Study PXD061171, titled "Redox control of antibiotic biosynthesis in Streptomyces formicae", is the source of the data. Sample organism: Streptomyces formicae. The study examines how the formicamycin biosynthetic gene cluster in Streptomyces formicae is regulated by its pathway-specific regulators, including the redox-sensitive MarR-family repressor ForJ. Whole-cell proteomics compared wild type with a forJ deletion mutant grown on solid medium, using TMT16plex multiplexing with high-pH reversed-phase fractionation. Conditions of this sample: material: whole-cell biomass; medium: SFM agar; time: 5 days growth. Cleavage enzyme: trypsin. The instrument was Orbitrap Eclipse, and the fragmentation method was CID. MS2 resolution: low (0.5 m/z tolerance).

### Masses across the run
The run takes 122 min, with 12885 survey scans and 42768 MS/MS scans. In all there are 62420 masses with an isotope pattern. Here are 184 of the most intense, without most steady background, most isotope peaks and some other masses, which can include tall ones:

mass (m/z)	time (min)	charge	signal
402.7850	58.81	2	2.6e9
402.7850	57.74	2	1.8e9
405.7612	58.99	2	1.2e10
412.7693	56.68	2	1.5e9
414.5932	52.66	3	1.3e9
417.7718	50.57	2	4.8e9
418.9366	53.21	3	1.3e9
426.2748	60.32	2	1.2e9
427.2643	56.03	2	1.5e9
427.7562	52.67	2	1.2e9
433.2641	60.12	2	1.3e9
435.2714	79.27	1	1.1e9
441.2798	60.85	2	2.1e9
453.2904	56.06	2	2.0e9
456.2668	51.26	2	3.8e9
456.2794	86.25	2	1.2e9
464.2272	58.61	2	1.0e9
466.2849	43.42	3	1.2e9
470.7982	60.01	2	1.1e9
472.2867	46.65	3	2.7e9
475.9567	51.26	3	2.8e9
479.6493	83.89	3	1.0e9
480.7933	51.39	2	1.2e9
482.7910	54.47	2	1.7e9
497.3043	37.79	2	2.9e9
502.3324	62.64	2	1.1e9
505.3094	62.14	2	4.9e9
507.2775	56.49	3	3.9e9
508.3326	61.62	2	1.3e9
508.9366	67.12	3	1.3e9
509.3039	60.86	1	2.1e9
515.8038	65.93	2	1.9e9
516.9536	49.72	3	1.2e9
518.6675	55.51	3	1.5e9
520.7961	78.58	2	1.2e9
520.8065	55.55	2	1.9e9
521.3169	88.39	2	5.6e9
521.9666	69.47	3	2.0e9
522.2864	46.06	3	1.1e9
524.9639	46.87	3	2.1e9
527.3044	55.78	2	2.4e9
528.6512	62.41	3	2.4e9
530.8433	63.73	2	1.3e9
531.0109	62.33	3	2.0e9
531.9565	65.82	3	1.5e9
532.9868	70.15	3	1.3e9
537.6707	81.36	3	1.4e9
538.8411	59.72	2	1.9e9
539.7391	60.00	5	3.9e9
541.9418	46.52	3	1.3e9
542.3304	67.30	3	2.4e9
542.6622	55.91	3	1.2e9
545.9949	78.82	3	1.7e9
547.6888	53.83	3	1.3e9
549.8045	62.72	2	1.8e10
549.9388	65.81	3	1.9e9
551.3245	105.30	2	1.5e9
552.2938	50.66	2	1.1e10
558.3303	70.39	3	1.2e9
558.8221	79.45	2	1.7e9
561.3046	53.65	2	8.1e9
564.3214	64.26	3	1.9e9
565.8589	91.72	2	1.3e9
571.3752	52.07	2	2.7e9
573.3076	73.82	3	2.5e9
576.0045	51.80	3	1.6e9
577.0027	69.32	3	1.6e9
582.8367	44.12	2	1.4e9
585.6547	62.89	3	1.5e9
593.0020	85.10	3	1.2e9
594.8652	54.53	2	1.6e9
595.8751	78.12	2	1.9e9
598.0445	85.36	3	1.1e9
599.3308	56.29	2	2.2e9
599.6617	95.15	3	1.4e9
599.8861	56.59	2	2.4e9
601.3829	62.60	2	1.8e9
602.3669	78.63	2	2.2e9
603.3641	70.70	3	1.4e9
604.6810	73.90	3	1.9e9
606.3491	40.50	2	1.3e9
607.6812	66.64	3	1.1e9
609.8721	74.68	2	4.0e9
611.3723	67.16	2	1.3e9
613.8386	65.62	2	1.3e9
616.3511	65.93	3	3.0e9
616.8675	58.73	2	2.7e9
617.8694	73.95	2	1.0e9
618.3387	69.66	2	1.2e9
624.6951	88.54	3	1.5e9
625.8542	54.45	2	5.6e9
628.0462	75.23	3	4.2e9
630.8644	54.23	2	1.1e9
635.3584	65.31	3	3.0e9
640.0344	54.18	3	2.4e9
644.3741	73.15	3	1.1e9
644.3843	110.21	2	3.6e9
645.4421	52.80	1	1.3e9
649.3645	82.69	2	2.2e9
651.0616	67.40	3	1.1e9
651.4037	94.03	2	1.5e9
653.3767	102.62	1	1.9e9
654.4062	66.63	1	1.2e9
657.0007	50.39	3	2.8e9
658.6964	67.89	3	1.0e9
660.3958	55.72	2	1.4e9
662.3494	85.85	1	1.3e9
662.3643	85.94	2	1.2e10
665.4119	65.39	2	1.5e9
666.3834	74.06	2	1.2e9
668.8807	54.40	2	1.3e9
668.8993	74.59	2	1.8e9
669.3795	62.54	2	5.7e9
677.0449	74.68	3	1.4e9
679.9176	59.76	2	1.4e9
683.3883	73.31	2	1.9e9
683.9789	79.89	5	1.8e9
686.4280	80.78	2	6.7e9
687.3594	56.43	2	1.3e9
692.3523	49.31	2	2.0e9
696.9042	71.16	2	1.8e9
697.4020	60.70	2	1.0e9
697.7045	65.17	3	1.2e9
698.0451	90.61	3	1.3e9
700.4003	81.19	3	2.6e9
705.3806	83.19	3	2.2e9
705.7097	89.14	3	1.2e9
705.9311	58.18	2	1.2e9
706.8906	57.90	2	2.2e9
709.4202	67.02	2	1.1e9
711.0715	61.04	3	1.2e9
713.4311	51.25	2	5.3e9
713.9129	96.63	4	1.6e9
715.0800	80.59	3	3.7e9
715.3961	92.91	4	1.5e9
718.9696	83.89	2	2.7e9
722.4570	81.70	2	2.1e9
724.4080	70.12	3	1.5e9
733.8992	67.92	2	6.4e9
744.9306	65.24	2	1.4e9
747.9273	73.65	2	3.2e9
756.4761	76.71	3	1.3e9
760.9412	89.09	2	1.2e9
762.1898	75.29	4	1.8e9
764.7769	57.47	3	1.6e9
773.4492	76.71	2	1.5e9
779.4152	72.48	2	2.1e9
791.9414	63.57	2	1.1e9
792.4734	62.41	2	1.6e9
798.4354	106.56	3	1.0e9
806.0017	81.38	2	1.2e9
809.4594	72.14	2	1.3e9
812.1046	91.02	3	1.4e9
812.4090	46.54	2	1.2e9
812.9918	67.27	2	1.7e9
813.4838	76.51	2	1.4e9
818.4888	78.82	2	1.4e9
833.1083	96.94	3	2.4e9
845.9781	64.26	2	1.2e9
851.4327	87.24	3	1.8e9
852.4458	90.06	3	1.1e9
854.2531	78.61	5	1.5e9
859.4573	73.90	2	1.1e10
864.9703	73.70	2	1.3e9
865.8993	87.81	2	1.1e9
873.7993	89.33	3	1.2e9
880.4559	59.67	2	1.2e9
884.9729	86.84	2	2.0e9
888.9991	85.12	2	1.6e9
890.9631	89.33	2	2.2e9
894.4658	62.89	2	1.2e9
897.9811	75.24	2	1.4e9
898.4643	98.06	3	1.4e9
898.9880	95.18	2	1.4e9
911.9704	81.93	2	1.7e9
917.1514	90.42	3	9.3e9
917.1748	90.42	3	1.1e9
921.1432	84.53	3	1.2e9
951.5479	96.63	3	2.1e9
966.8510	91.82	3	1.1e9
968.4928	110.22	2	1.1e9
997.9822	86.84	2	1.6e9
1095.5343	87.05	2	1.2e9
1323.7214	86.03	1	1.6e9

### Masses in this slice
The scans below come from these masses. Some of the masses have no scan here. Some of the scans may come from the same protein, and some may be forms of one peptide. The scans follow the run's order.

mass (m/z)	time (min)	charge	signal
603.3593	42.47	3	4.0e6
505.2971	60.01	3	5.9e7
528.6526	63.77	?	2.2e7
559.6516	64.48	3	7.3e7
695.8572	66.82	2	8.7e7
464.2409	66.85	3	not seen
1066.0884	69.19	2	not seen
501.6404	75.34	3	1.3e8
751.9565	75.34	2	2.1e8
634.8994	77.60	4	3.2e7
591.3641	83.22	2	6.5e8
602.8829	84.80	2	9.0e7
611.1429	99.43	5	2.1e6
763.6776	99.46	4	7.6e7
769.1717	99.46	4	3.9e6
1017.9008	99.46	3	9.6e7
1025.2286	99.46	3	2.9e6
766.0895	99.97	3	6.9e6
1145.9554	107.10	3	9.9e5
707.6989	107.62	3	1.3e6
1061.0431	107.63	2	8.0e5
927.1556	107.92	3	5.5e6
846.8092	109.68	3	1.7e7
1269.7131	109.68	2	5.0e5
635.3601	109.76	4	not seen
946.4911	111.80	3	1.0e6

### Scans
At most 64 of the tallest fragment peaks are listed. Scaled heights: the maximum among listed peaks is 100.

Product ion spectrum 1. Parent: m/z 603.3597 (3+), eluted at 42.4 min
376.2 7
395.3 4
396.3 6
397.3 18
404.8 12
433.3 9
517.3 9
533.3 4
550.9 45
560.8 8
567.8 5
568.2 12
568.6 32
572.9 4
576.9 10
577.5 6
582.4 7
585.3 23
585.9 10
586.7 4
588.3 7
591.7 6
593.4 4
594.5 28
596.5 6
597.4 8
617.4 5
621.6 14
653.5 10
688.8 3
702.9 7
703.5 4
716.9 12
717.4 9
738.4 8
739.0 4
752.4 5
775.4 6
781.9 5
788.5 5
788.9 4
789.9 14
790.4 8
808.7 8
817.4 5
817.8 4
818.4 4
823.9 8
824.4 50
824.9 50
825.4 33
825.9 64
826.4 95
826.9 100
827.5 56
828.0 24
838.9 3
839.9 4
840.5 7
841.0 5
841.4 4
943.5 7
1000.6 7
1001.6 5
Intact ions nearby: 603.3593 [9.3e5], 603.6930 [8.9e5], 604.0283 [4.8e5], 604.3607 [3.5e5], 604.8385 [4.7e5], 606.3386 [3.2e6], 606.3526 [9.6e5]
Peaks accounted for:
b1	376.2
b2 2+	404.8
b3 2+	433.3
b5 2+	517.3
b7 2+	596.5
precursor-H2O 3+	597.4
y7	617.4
b9 2+	653.5
b10 2+	702.9
y13 2+	716.9
b11 2+	738.4
y9	775.4
y11	943.5
y12	1000.6
y12 13C	1001.6
Call: (tmtpro)-AK(tmtpro)GPASAGGVASAR (90%)
Protein: Putative esterase (KY5_2483, A0A291Q6Z8)

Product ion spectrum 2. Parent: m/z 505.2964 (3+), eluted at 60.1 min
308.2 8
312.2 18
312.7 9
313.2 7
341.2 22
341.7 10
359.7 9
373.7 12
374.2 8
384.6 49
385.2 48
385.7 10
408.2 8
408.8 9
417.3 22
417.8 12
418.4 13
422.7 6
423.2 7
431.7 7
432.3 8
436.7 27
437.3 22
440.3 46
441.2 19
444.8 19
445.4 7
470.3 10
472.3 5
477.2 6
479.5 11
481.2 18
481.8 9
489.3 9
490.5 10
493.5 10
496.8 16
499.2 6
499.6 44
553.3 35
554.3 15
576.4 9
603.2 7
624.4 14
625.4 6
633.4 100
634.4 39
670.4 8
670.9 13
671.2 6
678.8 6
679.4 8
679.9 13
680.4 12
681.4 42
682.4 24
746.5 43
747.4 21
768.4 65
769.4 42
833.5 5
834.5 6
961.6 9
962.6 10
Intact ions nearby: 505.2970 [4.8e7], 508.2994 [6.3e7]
Peaks accounted for:
y2	312.2
y5 2+	312.7
y6 2+	341.2
y7 2+	384.6
b6 2+	417.3
y3-NH3	423.2
y8-H2O 2+	432.3
b7-H2O 2+	436.7
y3	440.3
y3 13C	441.2
b8 2+	481.2
precursor-H2O 3+	499.6
y4	553.3
y4 13C	554.3
b3	576.4
y5	624.4
y5 13C	625.4
b4	633.4
b4 13C	634.4
b11 2+	670.4
y6	681.4
y6 13C	682.4
b5	746.5
b5 13C	747.4
y7	768.4
y7 13C	769.4
b6	833.5
b8	961.6
Call: (tmtpro)-IASGISGAIQHR (99%)
Protein: Electron transfer flavoprotein, alpha subunit (KY5_0896c, A0A291Q368)

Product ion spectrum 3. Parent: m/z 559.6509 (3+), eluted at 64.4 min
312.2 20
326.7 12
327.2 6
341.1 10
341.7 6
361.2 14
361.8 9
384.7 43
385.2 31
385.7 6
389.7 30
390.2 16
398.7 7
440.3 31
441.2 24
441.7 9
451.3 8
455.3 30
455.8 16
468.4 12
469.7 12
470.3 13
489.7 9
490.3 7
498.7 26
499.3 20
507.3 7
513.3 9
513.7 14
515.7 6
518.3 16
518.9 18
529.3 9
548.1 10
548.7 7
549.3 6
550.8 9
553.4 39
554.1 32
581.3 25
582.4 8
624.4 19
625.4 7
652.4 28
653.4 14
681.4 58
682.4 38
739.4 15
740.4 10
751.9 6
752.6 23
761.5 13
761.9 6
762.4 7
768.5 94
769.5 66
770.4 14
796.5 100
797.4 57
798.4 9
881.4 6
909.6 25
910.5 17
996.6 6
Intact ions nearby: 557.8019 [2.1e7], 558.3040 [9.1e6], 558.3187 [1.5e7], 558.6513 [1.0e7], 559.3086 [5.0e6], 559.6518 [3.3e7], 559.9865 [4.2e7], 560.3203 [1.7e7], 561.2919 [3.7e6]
Against scan 2, this peptide measures about 163.06 Da heavier. Recurring here: that scan's y2, y3, y4, y5, y6, y6 2+, y7 and y7 2+. Shifted by that mass, divided by the ion's charge: scan 2's b3 to 739.4 (b4 here), b4 to 796.5 (b5 here), b5 to 909.6 (b6 here), b6 to 996.6 (b7 here), b6 2+ to 498.7 (b7 2+ here).
Peaks accounted for:
y2	312.2
y6 2+	341.1
y7 2+	384.7
y3	440.3
y8 2+	441.7
b6 2+	455.3
b1	468.4
y9 2+	469.7
b7 2+	498.7
y10 2+	513.3
b8-H2O 2+	518.3
y11 2+	548.7
y4	553.4
b2	581.3
b2 13C	582.4
y5	624.4
y5 13C	625.4
b3	652.4
b3 13C	653.4
y6	681.4
b4	739.4
b12 2+	751.9
y7	768.5
b5	796.5
b5 13C	797.4
y8	881.4
b6	909.6
b6 13C	910.5
b7	996.6
Call: (tmtpro)-YIASGISGAIQHR (99%)
Protein: Electron transfer flavoprotein, alpha subunit (KY5_0896c, A0A291Q368)

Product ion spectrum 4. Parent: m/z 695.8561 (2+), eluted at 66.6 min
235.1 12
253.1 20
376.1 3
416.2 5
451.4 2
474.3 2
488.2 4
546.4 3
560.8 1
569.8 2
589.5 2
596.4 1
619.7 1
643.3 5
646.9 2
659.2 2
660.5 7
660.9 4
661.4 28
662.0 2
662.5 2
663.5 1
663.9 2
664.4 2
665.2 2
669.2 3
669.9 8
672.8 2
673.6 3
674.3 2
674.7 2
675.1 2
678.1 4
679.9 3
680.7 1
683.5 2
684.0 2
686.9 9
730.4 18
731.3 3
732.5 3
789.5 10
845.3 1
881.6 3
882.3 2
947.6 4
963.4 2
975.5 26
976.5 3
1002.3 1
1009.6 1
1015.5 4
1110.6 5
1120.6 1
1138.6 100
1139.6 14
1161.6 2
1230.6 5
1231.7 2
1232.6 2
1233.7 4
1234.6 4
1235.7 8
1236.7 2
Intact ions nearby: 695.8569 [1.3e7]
Peaks accounted for:
y2-H2O	235.1
y2	253.1
b1	376.1
y3	416.2
b3	546.4
b4-H2O	643.3
b4	661.4
precursor-H2O 2+	686.9
y6	730.4
y6 13C	731.3
b5	732.5
b6	789.5
a7	947.6
b7	975.5
b7 13C	976.5
y9	1015.5
a8	1110.6
b8	1138.6
b8 13C	1139.6
b9	1235.7
b9 13C	1236.7
Call: (tmtpro)-AAVDAGWYPH (99%)
Protein: Electron transfer flavoprotein, alpha subunit (KY5_0896c, A0A291Q368)

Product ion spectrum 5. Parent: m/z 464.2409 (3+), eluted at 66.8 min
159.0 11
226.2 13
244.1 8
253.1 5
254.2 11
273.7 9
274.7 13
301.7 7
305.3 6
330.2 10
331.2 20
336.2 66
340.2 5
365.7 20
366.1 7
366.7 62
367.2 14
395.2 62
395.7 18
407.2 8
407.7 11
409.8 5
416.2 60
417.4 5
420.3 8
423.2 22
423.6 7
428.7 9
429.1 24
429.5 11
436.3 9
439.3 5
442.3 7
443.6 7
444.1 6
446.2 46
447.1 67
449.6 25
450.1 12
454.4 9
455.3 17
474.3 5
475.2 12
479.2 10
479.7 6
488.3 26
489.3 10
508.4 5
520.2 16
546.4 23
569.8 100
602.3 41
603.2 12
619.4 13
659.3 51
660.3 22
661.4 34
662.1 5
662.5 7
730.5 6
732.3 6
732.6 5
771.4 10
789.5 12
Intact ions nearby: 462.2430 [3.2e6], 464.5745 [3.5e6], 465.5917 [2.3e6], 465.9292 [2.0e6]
Same neutral mass as scan 4, at another charge and at about the same time. The peaks in common include that scan's b3, b4, b5, b6, y2, y3 and y6.
Peaks accounted for:
imm(W)	159.0
y2	253.1
y4 2+	301.7
y5 2+	330.2
y6 2+	365.7
b5 2+	366.7
b6 2+	395.2
y3	416.2
y7 2+	423.2
b7-H2O 2+	479.2
b7 2+	488.3
y9 2+	508.4
b3	546.4
b8 2+	569.8
y4	602.3
y4 13C	603.2
y5	659.3
y5 13C	660.3
b4	661.4
y6	730.5
b5	732.3
b6	789.5
Call: (tmtpro)-AAVDAGWYPH (99%)
Protein: Electron transfer flavoprotein, alpha subunit (KY5_0896c, A0A291Q368)

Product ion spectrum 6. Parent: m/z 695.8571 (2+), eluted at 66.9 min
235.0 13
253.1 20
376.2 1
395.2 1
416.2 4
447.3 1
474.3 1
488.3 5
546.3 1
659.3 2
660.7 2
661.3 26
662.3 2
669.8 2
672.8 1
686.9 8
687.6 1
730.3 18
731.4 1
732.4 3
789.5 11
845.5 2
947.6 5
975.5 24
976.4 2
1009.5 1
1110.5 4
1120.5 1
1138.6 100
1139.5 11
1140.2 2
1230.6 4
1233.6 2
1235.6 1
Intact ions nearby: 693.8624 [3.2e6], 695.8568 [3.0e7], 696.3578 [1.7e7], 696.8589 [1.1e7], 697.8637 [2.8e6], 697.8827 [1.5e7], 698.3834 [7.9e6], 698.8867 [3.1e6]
Same neutral mass as scan 5, in a different charge state and at about the same time. Shared peaks include scan 5's b3, b4, b5, b6, y2, y3, y5 and y6.
Peaks accounted for:
y2-H2O	235.0
y2	253.1
b1	376.2
y3	416.2
b2	447.3
b3	546.3
y5	659.3
b4	661.3
b4 13C	662.3
precursor-H2O 2+	686.9
y6	730.3
y6 13C	731.4
b5	732.4
b6	789.5
a7	947.6
b7	975.5
b7 13C	976.4
a8	1110.5
b8-H2O	1120.5
b8	1138.6
b8 13C	1139.5
Call: (tmtpro)-AAVDAGWYPH (99%)
Protein: Electron transfer flavoprotein, alpha subunit (KY5_0896c, A0A291Q368)

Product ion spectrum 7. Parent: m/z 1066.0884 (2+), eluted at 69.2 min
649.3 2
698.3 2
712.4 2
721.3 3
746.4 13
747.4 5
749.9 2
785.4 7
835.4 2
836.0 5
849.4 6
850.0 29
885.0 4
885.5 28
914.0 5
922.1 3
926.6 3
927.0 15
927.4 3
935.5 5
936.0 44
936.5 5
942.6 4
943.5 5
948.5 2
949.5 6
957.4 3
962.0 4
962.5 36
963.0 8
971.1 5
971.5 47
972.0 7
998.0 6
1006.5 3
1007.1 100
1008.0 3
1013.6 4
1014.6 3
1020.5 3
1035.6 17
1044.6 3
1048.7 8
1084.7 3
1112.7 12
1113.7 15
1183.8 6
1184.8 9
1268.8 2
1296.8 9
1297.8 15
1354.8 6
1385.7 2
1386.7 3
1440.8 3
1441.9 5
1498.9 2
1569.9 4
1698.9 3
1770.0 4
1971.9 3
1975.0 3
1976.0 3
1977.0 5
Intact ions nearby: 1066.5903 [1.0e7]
Peaks accounted for:
b4	746.4
b4 13C	747.4
y10	835.4
b16 2+	885.5
b17-NH3 2+ or b17-H2O 2+	927.0
b17 2+	936.0
b6	942.6
y11	948.5
b18 2+	971.5
b7	1013.6
a8	1084.7
b8	1112.7
b9	1183.8
a10	1268.8
b10	1296.8
y16	1385.7
b12	1440.8
Call: (tmtpro)-RVGEPVAVALGSGAEATAAT (99%)
Protein: Electron transfer flavoprotein, alpha subunit (KY5_0896c, A0A291Q368)

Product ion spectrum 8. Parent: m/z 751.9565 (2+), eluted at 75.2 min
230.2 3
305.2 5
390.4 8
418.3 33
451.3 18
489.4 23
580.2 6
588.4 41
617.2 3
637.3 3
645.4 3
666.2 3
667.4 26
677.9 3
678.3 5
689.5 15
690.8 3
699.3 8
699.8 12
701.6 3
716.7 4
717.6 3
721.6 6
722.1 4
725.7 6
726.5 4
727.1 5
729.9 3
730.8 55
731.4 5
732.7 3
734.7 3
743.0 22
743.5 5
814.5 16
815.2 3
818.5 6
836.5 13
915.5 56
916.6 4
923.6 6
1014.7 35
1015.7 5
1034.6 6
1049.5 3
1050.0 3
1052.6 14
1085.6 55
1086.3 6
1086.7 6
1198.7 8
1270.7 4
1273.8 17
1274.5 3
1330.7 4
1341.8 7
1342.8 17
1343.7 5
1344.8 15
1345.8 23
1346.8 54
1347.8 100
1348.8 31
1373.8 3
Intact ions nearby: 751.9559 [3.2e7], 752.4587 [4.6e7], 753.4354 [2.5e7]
Peaks accounted for:
a1	390.4
b1	418.3
y1	451.3
b2	489.4
y2	580.2
b3	588.4
y3	667.4
b4	689.5
precursor-H2O 2+	743.0
y4	814.5
b5-H2O	818.5
b5	836.5
y5	915.5
y5 13C	916.6
b6	923.6
y6	1014.7
y6 13C	1015.7
b7-H2O	1034.6
b7	1052.6
y7	1085.6
Call: (tmtpro)-LAVTFSEK(tmtpro) (99%)
Protein: Electron transfer flavoprotein, alpha subunit (KY5_0896c, A0A291Q368)

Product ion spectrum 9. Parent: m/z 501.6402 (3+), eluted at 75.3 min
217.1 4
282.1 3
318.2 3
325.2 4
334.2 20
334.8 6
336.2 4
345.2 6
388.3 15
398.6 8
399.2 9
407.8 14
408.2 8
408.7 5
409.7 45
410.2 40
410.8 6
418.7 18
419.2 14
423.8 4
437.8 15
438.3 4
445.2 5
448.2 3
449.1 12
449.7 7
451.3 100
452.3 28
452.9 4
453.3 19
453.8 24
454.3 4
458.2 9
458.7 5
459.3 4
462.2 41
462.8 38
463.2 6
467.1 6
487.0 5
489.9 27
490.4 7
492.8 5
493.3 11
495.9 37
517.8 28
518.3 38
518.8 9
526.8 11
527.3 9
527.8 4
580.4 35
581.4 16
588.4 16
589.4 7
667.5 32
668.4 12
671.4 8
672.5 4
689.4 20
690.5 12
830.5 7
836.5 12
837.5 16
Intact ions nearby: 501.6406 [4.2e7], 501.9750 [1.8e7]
The same neutral mass as scan 8, in a different charge state and at about the same time. Shared peaks include that scan's b3, b4, b5, y1, y2 and y3.
Peaks accounted for:
y3 2+	334.2
b4-H2O 2+	336.2
y4 2+	407.8
b5-H2O 2+	409.7
b5 2+	418.7
y1	451.3
y1 13C	452.3
y5 2+	458.2
b6 2+	462.2
precursor-H2O 3+	495.9
b7-H2O 2+	517.8
b7 2+	526.8
y2	580.4
y2 13C	581.4
b3	588.4
b3 13C	589.4
y3	667.5
y3 13C	668.4
b4-H2O	671.4
b4-H2O 13C	672.5
b4	689.4
b5	836.5
Call: (tmtpro)-LAVTFSEK(tmtpro) (99%)
Protein: Electron transfer flavoprotein, alpha subunit (KY5_0896c, A0A291Q368)

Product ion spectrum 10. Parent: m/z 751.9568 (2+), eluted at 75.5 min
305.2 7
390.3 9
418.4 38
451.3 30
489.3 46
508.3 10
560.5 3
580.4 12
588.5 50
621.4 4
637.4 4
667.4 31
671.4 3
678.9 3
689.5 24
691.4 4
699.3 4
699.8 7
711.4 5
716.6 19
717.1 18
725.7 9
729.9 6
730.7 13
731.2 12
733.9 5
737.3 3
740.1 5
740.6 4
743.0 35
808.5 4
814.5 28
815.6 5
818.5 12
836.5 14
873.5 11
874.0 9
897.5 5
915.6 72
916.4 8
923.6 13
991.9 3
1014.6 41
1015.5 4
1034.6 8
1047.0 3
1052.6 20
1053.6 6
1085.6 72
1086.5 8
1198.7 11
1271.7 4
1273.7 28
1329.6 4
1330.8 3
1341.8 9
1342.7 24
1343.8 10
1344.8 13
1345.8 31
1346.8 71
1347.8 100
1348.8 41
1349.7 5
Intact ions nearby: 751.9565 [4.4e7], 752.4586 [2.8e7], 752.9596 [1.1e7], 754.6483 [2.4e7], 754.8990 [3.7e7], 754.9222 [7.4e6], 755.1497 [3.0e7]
Same neutral mass as scan 9, in a different charge state and at about the same time. The peaks in common include scan 9's b3, b4, b5, y1, y2 and y3.
Peaks accounted for:
a1	390.3
b1	418.4
y1	451.3
b2	489.3
a3	560.5
y2	580.4
b3	588.5
y3	667.4
b4-H2O	671.4
b4	689.5
precursor-H2O 2+	743.0
a5	808.5
y4	814.5
y4 13C	815.6
b5-H2O	818.5
b5	836.5
y5-H2O	897.5
y5	915.6
y5 13C	916.4
b6	923.6
y6	1014.6
y6 13C	1015.5
b7-H2O	1034.6
b7	1052.6
b7 13C	1053.6
y7	1085.6
y7 13C	1086.5
Call: (tmtpro)-LAVTFSEK(tmtpro) (99%)
Protein: Electron transfer flavoprotein, alpha subunit (KY5_0896c, A0A291Q368)

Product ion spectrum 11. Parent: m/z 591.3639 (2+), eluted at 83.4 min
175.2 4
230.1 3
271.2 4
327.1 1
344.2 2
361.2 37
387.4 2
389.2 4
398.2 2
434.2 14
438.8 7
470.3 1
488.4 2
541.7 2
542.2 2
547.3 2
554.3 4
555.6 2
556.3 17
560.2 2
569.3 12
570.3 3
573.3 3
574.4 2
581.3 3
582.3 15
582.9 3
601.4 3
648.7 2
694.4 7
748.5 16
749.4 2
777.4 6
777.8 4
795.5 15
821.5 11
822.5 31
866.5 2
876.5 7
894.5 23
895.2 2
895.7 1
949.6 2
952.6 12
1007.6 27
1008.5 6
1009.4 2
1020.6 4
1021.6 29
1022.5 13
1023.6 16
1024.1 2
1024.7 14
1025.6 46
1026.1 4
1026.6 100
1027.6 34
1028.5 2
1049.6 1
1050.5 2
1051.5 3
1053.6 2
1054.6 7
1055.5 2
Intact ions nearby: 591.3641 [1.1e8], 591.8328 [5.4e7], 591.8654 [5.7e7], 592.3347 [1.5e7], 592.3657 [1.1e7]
Peaks accounted for:
y1	175.2
y2-NH3	271.2
b1	434.2
y4-H2O	470.3
y4	488.4
b2	581.3
precursor-H2O 2+	582.3
y5	601.4
b3	694.4
y6	748.5
y6 13C	749.4
b4-H2O	777.4
b4	795.5
a5	866.5
b5-H2O	876.5
b5	894.5
b6	1007.6
b6 13C	1008.5
Call: (tmtpro)-EFLTVLR (99%)
Protein: ThiJ/PfpI family protein (KY5_3164, A0A291Q977)

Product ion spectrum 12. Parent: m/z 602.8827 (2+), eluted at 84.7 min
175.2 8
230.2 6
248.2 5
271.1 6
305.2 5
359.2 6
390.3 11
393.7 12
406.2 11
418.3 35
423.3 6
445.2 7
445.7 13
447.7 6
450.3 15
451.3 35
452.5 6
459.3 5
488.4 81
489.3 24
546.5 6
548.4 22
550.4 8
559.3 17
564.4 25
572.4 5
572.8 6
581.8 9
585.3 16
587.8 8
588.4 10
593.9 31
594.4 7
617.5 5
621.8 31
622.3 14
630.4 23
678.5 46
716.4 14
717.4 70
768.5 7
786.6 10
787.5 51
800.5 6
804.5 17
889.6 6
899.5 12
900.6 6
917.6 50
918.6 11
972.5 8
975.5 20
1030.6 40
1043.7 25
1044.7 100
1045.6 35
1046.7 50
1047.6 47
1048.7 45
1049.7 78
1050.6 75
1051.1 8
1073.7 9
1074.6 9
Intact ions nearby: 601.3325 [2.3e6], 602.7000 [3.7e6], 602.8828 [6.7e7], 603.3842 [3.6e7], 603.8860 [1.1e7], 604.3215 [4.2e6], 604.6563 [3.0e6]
Peaks accounted for:
y1	175.2
y2-NH3	271.1
a1	390.3
b1	418.3
y4	488.4
b2	489.3
b3	588.4
precursor-H2O 2+	593.9
y5	617.5
y6	716.4
b4	717.4
y7	787.5
b5	804.5
a6	889.6
b6-H2O	899.5
b6	917.6
b6 13C	918.6
b7	1030.6
Call: (tmtpro)-LAVESLLR (99%)
Protein: Transcriptional regulator (KY5_7373c, A0A291QL18)

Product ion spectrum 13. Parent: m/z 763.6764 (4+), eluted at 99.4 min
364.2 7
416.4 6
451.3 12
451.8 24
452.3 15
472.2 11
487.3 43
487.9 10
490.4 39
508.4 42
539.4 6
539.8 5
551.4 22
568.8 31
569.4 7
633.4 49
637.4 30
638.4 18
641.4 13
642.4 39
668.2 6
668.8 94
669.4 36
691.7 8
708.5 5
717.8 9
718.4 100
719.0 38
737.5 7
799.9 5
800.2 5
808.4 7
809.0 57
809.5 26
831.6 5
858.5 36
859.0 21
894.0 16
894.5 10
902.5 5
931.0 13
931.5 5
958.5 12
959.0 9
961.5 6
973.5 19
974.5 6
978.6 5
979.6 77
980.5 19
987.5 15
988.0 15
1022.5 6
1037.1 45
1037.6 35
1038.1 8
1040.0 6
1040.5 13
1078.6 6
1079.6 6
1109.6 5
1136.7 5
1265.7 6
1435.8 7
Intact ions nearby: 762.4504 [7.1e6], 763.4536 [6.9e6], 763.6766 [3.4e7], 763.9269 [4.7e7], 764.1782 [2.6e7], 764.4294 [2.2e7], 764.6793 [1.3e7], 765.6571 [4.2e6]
Peaks accounted for:
y1	451.3
b6 2+	451.8
b7 2+	487.3
y2-H2O or y7 2+	490.4
y2	508.4
y8 2+	539.8
b8 2+	568.8
b9 2+	633.4
y3	637.4
b10 2+	668.8
y4	708.5
b11 2+	718.4
y14 2+	809.0
b5	831.6
y15 2+	858.5
y16 2+	894.0
b6	902.5
b16 2+	931.0
y17 2+	958.5
y7-H2O	961.5
b7	973.5
b7 13C	974.5
b17-H2O 2+	978.6
y7	979.6
y7 13C	980.5
b17 2+	988.0
b18 2+	1037.1
y18 2+	1040.5
y8	1078.6
b8	1136.7
b9	1265.7
b11	1435.8
Call: (tmtpro)-VDALQAAYEAVSPAAVLVPSSAEGK(tmtpro) (99%)
Protein: Electron transfer flavoprotein, alpha subunit (KY5_0896c, A0A291Q368)

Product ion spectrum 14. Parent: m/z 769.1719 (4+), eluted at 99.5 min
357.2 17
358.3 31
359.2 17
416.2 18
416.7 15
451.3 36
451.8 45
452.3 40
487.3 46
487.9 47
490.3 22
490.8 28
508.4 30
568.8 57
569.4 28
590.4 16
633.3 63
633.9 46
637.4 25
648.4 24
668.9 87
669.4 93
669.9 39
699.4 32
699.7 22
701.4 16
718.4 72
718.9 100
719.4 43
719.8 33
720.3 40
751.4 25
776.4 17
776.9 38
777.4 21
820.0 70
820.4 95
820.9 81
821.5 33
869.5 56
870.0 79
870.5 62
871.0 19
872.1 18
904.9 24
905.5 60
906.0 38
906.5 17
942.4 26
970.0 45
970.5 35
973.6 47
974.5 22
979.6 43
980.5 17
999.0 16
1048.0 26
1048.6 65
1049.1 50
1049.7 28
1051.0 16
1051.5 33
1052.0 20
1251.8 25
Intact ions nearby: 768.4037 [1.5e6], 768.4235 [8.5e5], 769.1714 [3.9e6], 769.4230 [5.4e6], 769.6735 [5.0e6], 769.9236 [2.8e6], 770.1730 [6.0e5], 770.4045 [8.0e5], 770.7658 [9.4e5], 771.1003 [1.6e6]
Peaks accounted for: nothing assigned
Call: no peptide assigned

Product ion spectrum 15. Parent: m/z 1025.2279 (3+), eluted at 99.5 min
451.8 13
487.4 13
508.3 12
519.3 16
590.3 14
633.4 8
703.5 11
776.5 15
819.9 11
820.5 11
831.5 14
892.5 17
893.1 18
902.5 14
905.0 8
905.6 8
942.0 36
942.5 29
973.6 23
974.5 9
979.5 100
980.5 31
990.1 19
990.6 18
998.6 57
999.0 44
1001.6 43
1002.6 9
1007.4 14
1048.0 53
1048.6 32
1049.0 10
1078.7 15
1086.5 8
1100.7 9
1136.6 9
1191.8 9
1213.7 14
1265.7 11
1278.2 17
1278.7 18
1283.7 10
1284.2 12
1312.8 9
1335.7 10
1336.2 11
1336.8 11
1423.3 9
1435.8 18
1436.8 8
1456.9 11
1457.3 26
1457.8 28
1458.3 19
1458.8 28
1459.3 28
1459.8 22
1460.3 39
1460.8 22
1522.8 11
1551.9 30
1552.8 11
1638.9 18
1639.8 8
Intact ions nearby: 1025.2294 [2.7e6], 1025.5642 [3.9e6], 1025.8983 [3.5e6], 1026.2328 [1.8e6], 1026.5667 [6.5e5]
Peaks accounted for: nothing assigned
Call: not identified

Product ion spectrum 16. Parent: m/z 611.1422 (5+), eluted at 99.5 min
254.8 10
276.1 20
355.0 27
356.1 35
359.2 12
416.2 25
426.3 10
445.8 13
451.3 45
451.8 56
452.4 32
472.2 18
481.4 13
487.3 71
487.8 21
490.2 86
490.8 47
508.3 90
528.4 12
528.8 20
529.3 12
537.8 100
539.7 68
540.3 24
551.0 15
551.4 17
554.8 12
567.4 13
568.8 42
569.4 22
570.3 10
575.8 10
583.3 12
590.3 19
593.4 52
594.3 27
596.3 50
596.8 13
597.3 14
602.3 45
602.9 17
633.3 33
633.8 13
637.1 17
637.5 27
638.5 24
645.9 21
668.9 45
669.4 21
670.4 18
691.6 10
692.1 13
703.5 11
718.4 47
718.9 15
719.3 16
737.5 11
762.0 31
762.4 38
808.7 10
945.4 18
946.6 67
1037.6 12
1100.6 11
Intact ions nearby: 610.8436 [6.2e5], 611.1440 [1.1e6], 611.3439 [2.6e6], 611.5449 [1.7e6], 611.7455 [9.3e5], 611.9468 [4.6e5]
The same neutral mass as scan 13, in a different charge state and at about the same time. Shared peaks include that scan's y1, y2 and y3.
Peaks accounted for:
y2 2+	254.8
y1	451.3
y2	508.3
b3	590.3
y3	637.5
b4	703.5
b12 2+	762.4
Call: (tmtpro)-VDALQAAYEAVSPAAVLVPSSAEGK(tmtpro) (90%)
Protein: Electron transfer flavoprotein, alpha subunit (KY5_0896c, A0A291Q368)

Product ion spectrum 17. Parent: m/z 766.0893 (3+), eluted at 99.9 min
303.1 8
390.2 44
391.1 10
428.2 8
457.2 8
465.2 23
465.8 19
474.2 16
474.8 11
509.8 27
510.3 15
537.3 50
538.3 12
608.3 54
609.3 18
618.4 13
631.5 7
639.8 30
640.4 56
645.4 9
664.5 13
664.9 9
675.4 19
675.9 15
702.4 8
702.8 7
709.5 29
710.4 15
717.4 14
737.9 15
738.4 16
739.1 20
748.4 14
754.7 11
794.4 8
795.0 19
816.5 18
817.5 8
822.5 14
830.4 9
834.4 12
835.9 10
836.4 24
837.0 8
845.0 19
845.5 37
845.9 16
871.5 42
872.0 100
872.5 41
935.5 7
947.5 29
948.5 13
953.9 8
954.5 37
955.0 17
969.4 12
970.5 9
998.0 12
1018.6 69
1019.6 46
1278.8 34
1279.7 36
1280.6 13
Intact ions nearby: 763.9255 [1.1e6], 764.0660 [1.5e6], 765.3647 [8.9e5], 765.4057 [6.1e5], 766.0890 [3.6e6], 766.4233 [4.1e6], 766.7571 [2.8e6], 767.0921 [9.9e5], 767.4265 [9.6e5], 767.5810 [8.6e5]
Peaks accounted for:
y2	303.1
y3	390.2
y3 13C	391.1
y4	537.3
y4 13C	538.3
y5	608.3
y5 13C	609.3
b3	618.4
y11 2+	639.8
b10 2+	664.5
y12 2+	675.4
y6	709.5
y6 13C	710.4
b11 2+	738.4
b12 2+	794.4
b5-H2O	816.5
b5-H2O 13C	817.5
y7	822.5
b5	834.4
b13 2+	845.0
b14-H2O 2+	871.5
b6	947.5
b6 13C	948.5
b15 2+	954.5
y8	969.4
y8 13C	970.5
b7	1018.6
b7 13C	1019.6
y11	1278.8
Call: (tmtpro)-IAEESIAPVLM(ox)LTAFSQR (99%)
Protein: Transcriptional regulatory protein PdtaR (KY5_1969c, A0A291Q683)

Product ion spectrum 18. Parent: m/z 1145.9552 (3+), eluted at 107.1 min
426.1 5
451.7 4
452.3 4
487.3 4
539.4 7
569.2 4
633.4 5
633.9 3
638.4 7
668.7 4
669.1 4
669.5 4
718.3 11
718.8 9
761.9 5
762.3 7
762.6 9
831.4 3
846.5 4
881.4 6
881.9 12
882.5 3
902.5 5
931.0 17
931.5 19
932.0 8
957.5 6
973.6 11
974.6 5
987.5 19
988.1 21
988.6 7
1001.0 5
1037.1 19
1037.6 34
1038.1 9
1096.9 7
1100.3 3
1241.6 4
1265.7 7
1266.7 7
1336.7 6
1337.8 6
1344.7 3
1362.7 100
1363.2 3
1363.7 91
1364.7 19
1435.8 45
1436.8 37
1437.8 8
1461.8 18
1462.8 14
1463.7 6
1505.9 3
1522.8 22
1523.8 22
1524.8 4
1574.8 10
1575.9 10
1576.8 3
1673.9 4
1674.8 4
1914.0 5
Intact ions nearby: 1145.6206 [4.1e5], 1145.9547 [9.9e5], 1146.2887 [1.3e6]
Against scan 13, the neutral mass is about 384.17 Da heavier. Recurring here: scan 13's b6, b7, b9, b11, b11 2+, b16 2+, b17 2+ and b18 2+. Shifted by that mass, divided by the ion's charge: scan 13's y7 to 1363.7 (y11 here), y8 to 1462.8 (y12 here), y14 2+ to 1001.0 (y18 2+ here).
Peaks accounted for:
b11 2+	718.3
b5	831.4
b15 2+	881.9
b6	902.5
b16 2+	931.5
y17 2+	957.5
b7	973.6
b7 13C	974.6
b17 2+	987.5
y18 2+	1001.0
b18 2+	1037.6
b9	1265.7
y10	1266.7
b10	1336.7
b10 13C	1337.8
y11	1363.7
y11 13C	1364.7
b11	1435.8
b11 13C	1436.8
y12	1462.8
y12 13C	1463.7
b12	1522.8
b12 13C	1523.8
y13	1575.9
y13 13C	1576.8
y17	1914.0
Call: (tmtpro)-VDALQAAYEAVSPAAVLVPSSAEGK(tmtpro)EIAA (90%)
Protein: Electron transfer flavoprotein, alpha subunit (KY5_0896c, A0A291Q368)

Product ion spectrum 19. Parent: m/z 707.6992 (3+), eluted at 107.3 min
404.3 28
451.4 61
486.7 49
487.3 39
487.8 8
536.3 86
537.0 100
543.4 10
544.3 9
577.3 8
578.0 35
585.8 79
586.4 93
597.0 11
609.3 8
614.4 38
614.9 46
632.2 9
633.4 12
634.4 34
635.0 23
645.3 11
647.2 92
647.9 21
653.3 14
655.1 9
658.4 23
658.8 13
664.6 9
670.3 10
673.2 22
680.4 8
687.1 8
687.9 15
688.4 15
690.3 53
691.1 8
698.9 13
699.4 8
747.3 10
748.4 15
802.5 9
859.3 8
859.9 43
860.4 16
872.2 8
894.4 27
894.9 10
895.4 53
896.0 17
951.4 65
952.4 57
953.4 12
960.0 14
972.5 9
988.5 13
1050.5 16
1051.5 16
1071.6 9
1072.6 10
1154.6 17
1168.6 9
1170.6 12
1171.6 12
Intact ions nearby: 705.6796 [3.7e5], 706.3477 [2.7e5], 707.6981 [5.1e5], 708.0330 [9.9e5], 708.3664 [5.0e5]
Peaks accounted for:
y4 or b1	404.3
b8 2+	585.8
b9 2+	614.4
y6	632.2
b10 2+	687.9
y7	747.3
b4	802.5
b13 2+	859.9
y8	894.4
b14 2+	895.4
y9	951.4
b6	972.5
y10	1050.5
b7	1071.6
b8	1170.6
Call: (tmtpro)-VPWDVAVVGFDDIAEGQ (90%)
Protein: Transcriptional regulator (KY5_7373c, A0A291QL18)

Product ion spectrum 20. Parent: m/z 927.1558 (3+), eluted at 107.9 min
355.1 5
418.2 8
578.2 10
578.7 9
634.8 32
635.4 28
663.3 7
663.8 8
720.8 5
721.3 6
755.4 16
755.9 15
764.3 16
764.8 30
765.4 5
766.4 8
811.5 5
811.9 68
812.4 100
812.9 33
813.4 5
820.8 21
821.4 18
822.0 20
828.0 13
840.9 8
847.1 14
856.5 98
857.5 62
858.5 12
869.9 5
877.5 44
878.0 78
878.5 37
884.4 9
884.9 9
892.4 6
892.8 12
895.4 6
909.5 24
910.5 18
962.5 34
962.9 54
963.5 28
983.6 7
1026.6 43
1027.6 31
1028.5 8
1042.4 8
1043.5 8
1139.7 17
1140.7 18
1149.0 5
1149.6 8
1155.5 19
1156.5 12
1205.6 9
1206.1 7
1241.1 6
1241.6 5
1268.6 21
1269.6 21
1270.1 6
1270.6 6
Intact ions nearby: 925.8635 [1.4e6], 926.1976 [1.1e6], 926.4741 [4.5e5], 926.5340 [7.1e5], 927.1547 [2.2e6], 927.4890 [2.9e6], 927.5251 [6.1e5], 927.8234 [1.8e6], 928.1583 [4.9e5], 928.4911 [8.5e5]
Peaks accounted for:
y4	418.2
b11-H2O 2+	755.4
b11 2+	764.8
b12-H2O 2+	811.9
b12 2+	820.8
y8	856.5
y8 13C	857.5
y17 2+	869.9
b13 2+	877.5
b5	895.4
y9-H2O	909.5
b15 2+	962.9
y10	1026.6
y10 13C	1027.6
b6	1042.4
y11	1139.7
b7	1155.5
b7 13C	1156.5
b8	1268.6
b8 13C	1269.6
Call: (tmtpro)-DC(cam)EDAFLLGDSLLVAPVLESGVR (90%)
Protein: Alpha-glucosidase (KY5_1123, A0A291Q332)

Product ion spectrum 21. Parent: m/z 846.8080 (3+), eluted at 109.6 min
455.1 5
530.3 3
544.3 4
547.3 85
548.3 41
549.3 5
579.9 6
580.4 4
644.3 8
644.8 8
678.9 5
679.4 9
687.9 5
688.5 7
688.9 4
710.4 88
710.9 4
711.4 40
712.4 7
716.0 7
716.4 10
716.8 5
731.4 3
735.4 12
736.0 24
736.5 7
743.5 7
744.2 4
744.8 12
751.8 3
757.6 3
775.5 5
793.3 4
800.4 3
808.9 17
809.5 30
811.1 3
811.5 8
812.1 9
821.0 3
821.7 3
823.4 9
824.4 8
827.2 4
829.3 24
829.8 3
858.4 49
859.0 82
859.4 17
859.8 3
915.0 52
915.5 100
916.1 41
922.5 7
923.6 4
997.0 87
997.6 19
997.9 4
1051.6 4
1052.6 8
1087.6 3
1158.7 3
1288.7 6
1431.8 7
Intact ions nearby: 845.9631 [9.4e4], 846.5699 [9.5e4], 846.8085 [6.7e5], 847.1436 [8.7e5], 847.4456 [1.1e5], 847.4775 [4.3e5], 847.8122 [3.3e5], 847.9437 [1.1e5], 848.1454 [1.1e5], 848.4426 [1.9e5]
Peaks accounted for:
y4-NH3	530.3
y4	547.3
y4 13C	548.3
b3 or b10 2+	644.3
b11 2+	687.9
y5	710.4
b12-H2O 2+	735.4
b4	743.5
b12 2+	744.8
b13 2+	808.9
y6	823.4
b14 2+	859.0
b15 2+	915.5
y7	922.5
y7 13C	923.6
b16 2+	997.0
y8	1051.6
b8	1087.6
b9	1158.7
Call: (tmtpro)-ILIVTGDAAESLEVLYPFQR (90%)
Protein: ThiJ/PfpI family protein (KY5_3164, A0A291Q977)

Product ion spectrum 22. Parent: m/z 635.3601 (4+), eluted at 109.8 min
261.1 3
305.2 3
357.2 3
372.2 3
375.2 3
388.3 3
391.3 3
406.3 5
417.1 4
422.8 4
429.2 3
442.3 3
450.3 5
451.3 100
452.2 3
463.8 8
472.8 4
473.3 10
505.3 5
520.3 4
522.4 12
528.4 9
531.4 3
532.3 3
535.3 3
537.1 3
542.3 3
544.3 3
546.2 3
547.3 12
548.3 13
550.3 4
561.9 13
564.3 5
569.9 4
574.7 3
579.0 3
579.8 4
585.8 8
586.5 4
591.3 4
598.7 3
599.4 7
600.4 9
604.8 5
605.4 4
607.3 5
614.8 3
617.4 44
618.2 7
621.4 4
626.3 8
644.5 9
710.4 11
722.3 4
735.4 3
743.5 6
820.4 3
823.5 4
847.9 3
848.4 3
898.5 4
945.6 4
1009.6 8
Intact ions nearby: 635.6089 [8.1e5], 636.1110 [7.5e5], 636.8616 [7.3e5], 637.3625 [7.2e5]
The same neutral mass as scan 21, in a different charge state and at about the same time. Shared peaks include that scan's b4, y4, y5 and y6.
Peaks accounted for:
y3	450.3
b6 2+	451.3
b2	531.4
y4	547.3
y10-H2O 2+	617.4
b3	644.5
y5	710.4
b4	743.5
y6	823.5
y16 2+	898.5
Call: (tmtpro)-ILIVTGDAAESLEVLYPFQR (90%)
Protein: ThiJ/PfpI family protein (KY5_3164, A0A291Q977)

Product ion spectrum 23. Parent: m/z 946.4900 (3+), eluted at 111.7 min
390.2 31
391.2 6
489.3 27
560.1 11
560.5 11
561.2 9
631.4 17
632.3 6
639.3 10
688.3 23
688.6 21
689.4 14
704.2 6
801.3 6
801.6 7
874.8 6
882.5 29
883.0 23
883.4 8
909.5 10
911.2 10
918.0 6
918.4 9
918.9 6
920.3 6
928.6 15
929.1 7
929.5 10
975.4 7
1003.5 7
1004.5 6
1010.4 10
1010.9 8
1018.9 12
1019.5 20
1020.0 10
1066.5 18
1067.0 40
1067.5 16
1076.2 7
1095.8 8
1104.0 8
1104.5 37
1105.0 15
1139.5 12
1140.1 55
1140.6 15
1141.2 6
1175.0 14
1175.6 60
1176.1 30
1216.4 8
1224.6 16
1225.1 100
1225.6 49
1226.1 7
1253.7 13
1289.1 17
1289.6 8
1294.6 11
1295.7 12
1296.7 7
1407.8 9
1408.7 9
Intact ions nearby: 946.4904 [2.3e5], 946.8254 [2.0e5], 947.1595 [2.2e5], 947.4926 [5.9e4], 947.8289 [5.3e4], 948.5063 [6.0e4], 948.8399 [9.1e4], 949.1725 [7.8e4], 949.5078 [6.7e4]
Peaks accounted for:
y4	390.2
y4 13C	391.2
y5	489.3
y6	560.5
y7	631.4
y7 13C	632.3
y8	688.3
y9	801.6
b14 2+	882.5
b15 2+	918.4
b16 2+	975.4
y11	1003.5
b17 2+	1018.9
a8 or b18-H2O 2+	1066.5
b19 2+	1104.5
b20 2+	1140.1
b21 2+	1175.0
b22 2+	1225.1
b24 2+	1289.1
b10	1294.6
b11	1407.8
b11 13C	1408.7
Call: (tmtpro)-GVN(deam)GAENFSIIENLADSLGAAVGASR (80%); else (tmtpro)-GVNGAEN(deam)FSIIENLADSLGAAVGASR (5%); else other (15%)
Positional isomers that this scan does not fully resolve.
Protein: Electron transfer flavoprotein, alpha subunit (KY5_0896c, A0A291Q368)

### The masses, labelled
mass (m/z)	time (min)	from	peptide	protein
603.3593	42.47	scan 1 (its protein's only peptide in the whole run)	(tmtpro)-AK(tmtpro)GPASAGGVASAR	Putative esterase (A0A291Q6Z8) (rests on one peptide)
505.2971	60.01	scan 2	(tmtpro)-IASGISGAIQHR	Electron transfer flavoprotein, alpha subunit (A0A291Q368)
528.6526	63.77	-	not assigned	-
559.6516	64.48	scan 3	(tmtpro)-YIASGISGAIQHR	Electron transfer flavoprotein, alpha subunit (A0A291Q368)
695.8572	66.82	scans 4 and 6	(tmtpro)-AAVDAGWYPH	Electron transfer flavoprotein, alpha subunit (A0A291Q368)
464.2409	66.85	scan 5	(tmtpro)-AAVDAGWYPH	Electron transfer flavoprotein, alpha subunit (A0A291Q368)
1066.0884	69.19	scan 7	(tmtpro)-RVGEPVAVALGSGAEATAAT	Electron transfer flavoprotein, alpha subunit (A0A291Q368)
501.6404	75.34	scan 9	(tmtpro)-LAVTFSEK(tmtpro)	Electron transfer flavoprotein, alpha subunit (A0A291Q368)
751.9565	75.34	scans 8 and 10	(tmtpro)-LAVTFSEK(tmtpro)	Electron transfer flavoprotein, alpha subunit (A0A291Q368)
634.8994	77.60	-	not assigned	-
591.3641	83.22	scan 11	(tmtpro)-EFLTVLR	ThiJ/PfpI family protein (A0A291Q977)
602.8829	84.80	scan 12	(tmtpro)-LAVESLLR	Transcriptional regulator (A0A291QL18)
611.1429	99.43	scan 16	(tmtpro)-VDALQAAYEAVSPAAVLVPSSAEGK(tmtpro)	Electron transfer flavoprotein, alpha subunit (A0A291Q368)
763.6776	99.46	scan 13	(tmtpro)-VDALQAAYEAVSPAAVLVPSSAEGK(tmtpro)	Electron transfer flavoprotein, alpha subunit (A0A291Q368)
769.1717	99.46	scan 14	not assigned	-
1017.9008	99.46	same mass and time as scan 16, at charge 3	(tmtpro)-VDALQAAYEAVSPAAVLVPSSAEGK(tmtpro)	Electron transfer flavoprotein, alpha subunit (A0A291Q368)
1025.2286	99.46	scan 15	not assigned	-
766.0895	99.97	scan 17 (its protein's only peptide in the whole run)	(tmtpro)-IAEESIAPVLM(ox)LTAFSQR	Transcriptional regulatory protein PdtaR (A0A291Q683) (rests on one peptide)
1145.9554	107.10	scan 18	(tmtpro)-VDALQAAYEAVSPAAVLVPSSAEGK(tmtpro)EIAA	Electron transfer flavoprotein, alpha subunit (A0A291Q368)
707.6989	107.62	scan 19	(tmtpro)-VPWDVAVVGFDDIAEGQ	Transcriptional regulator (A0A291QL18)
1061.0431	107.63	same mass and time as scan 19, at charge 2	(tmtpro)-VPWDVAVVGFDDIAEGQ	Transcriptional regulator (A0A291QL18)
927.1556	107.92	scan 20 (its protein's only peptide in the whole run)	(tmtpro)-DC(cam)EDAFLLGDSLLVAPVLESGVR	Alpha-glucosidase (A0A291Q332) (rests on one peptide)
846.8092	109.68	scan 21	(tmtpro)-ILIVTGDAAESLEVLYPFQR	ThiJ/PfpI family protein (A0A291Q977)
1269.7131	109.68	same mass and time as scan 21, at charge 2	(tmtpro)-ILIVTGDAAESLEVLYPFQR	ThiJ/PfpI family protein (A0A291Q977)
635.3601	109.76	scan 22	(tmtpro)-ILIVTGDAAESLEVLYPFQR	ThiJ/PfpI family protein (A0A291Q977)
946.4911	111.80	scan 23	(tmtpro)-GVN(deam)GAENFSIIENLADSLGAAVGASR (site uncertain)	Electron transfer flavoprotein, alpha subunit (A0A291Q368)

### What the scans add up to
- Scans 2, 3, 4, 5, 6, 7, 8, 9, 10, 13, 16, 18 and 23: 8 peptides of Electron transfer flavoprotein, alpha subunit (KY5_0896c, A0A291Q368). These scans cover residues 28-47, 73-101, 170-177, 209-244 and 260-272 of its 320 residues.
- Scans 11, 21 and 22: 2 peptides of ThiJ/PfpI family protein (KY5_3164, A0A291Q977). These scans cover residues 5-24 and 176-182 of its 188 residues.
- Scans 12 and 19: 2 peptides of Transcriptional regulator (KY5_7373c, A0A291QL18). These scans cover residues 266-282 and 301-308 of its 337 residues.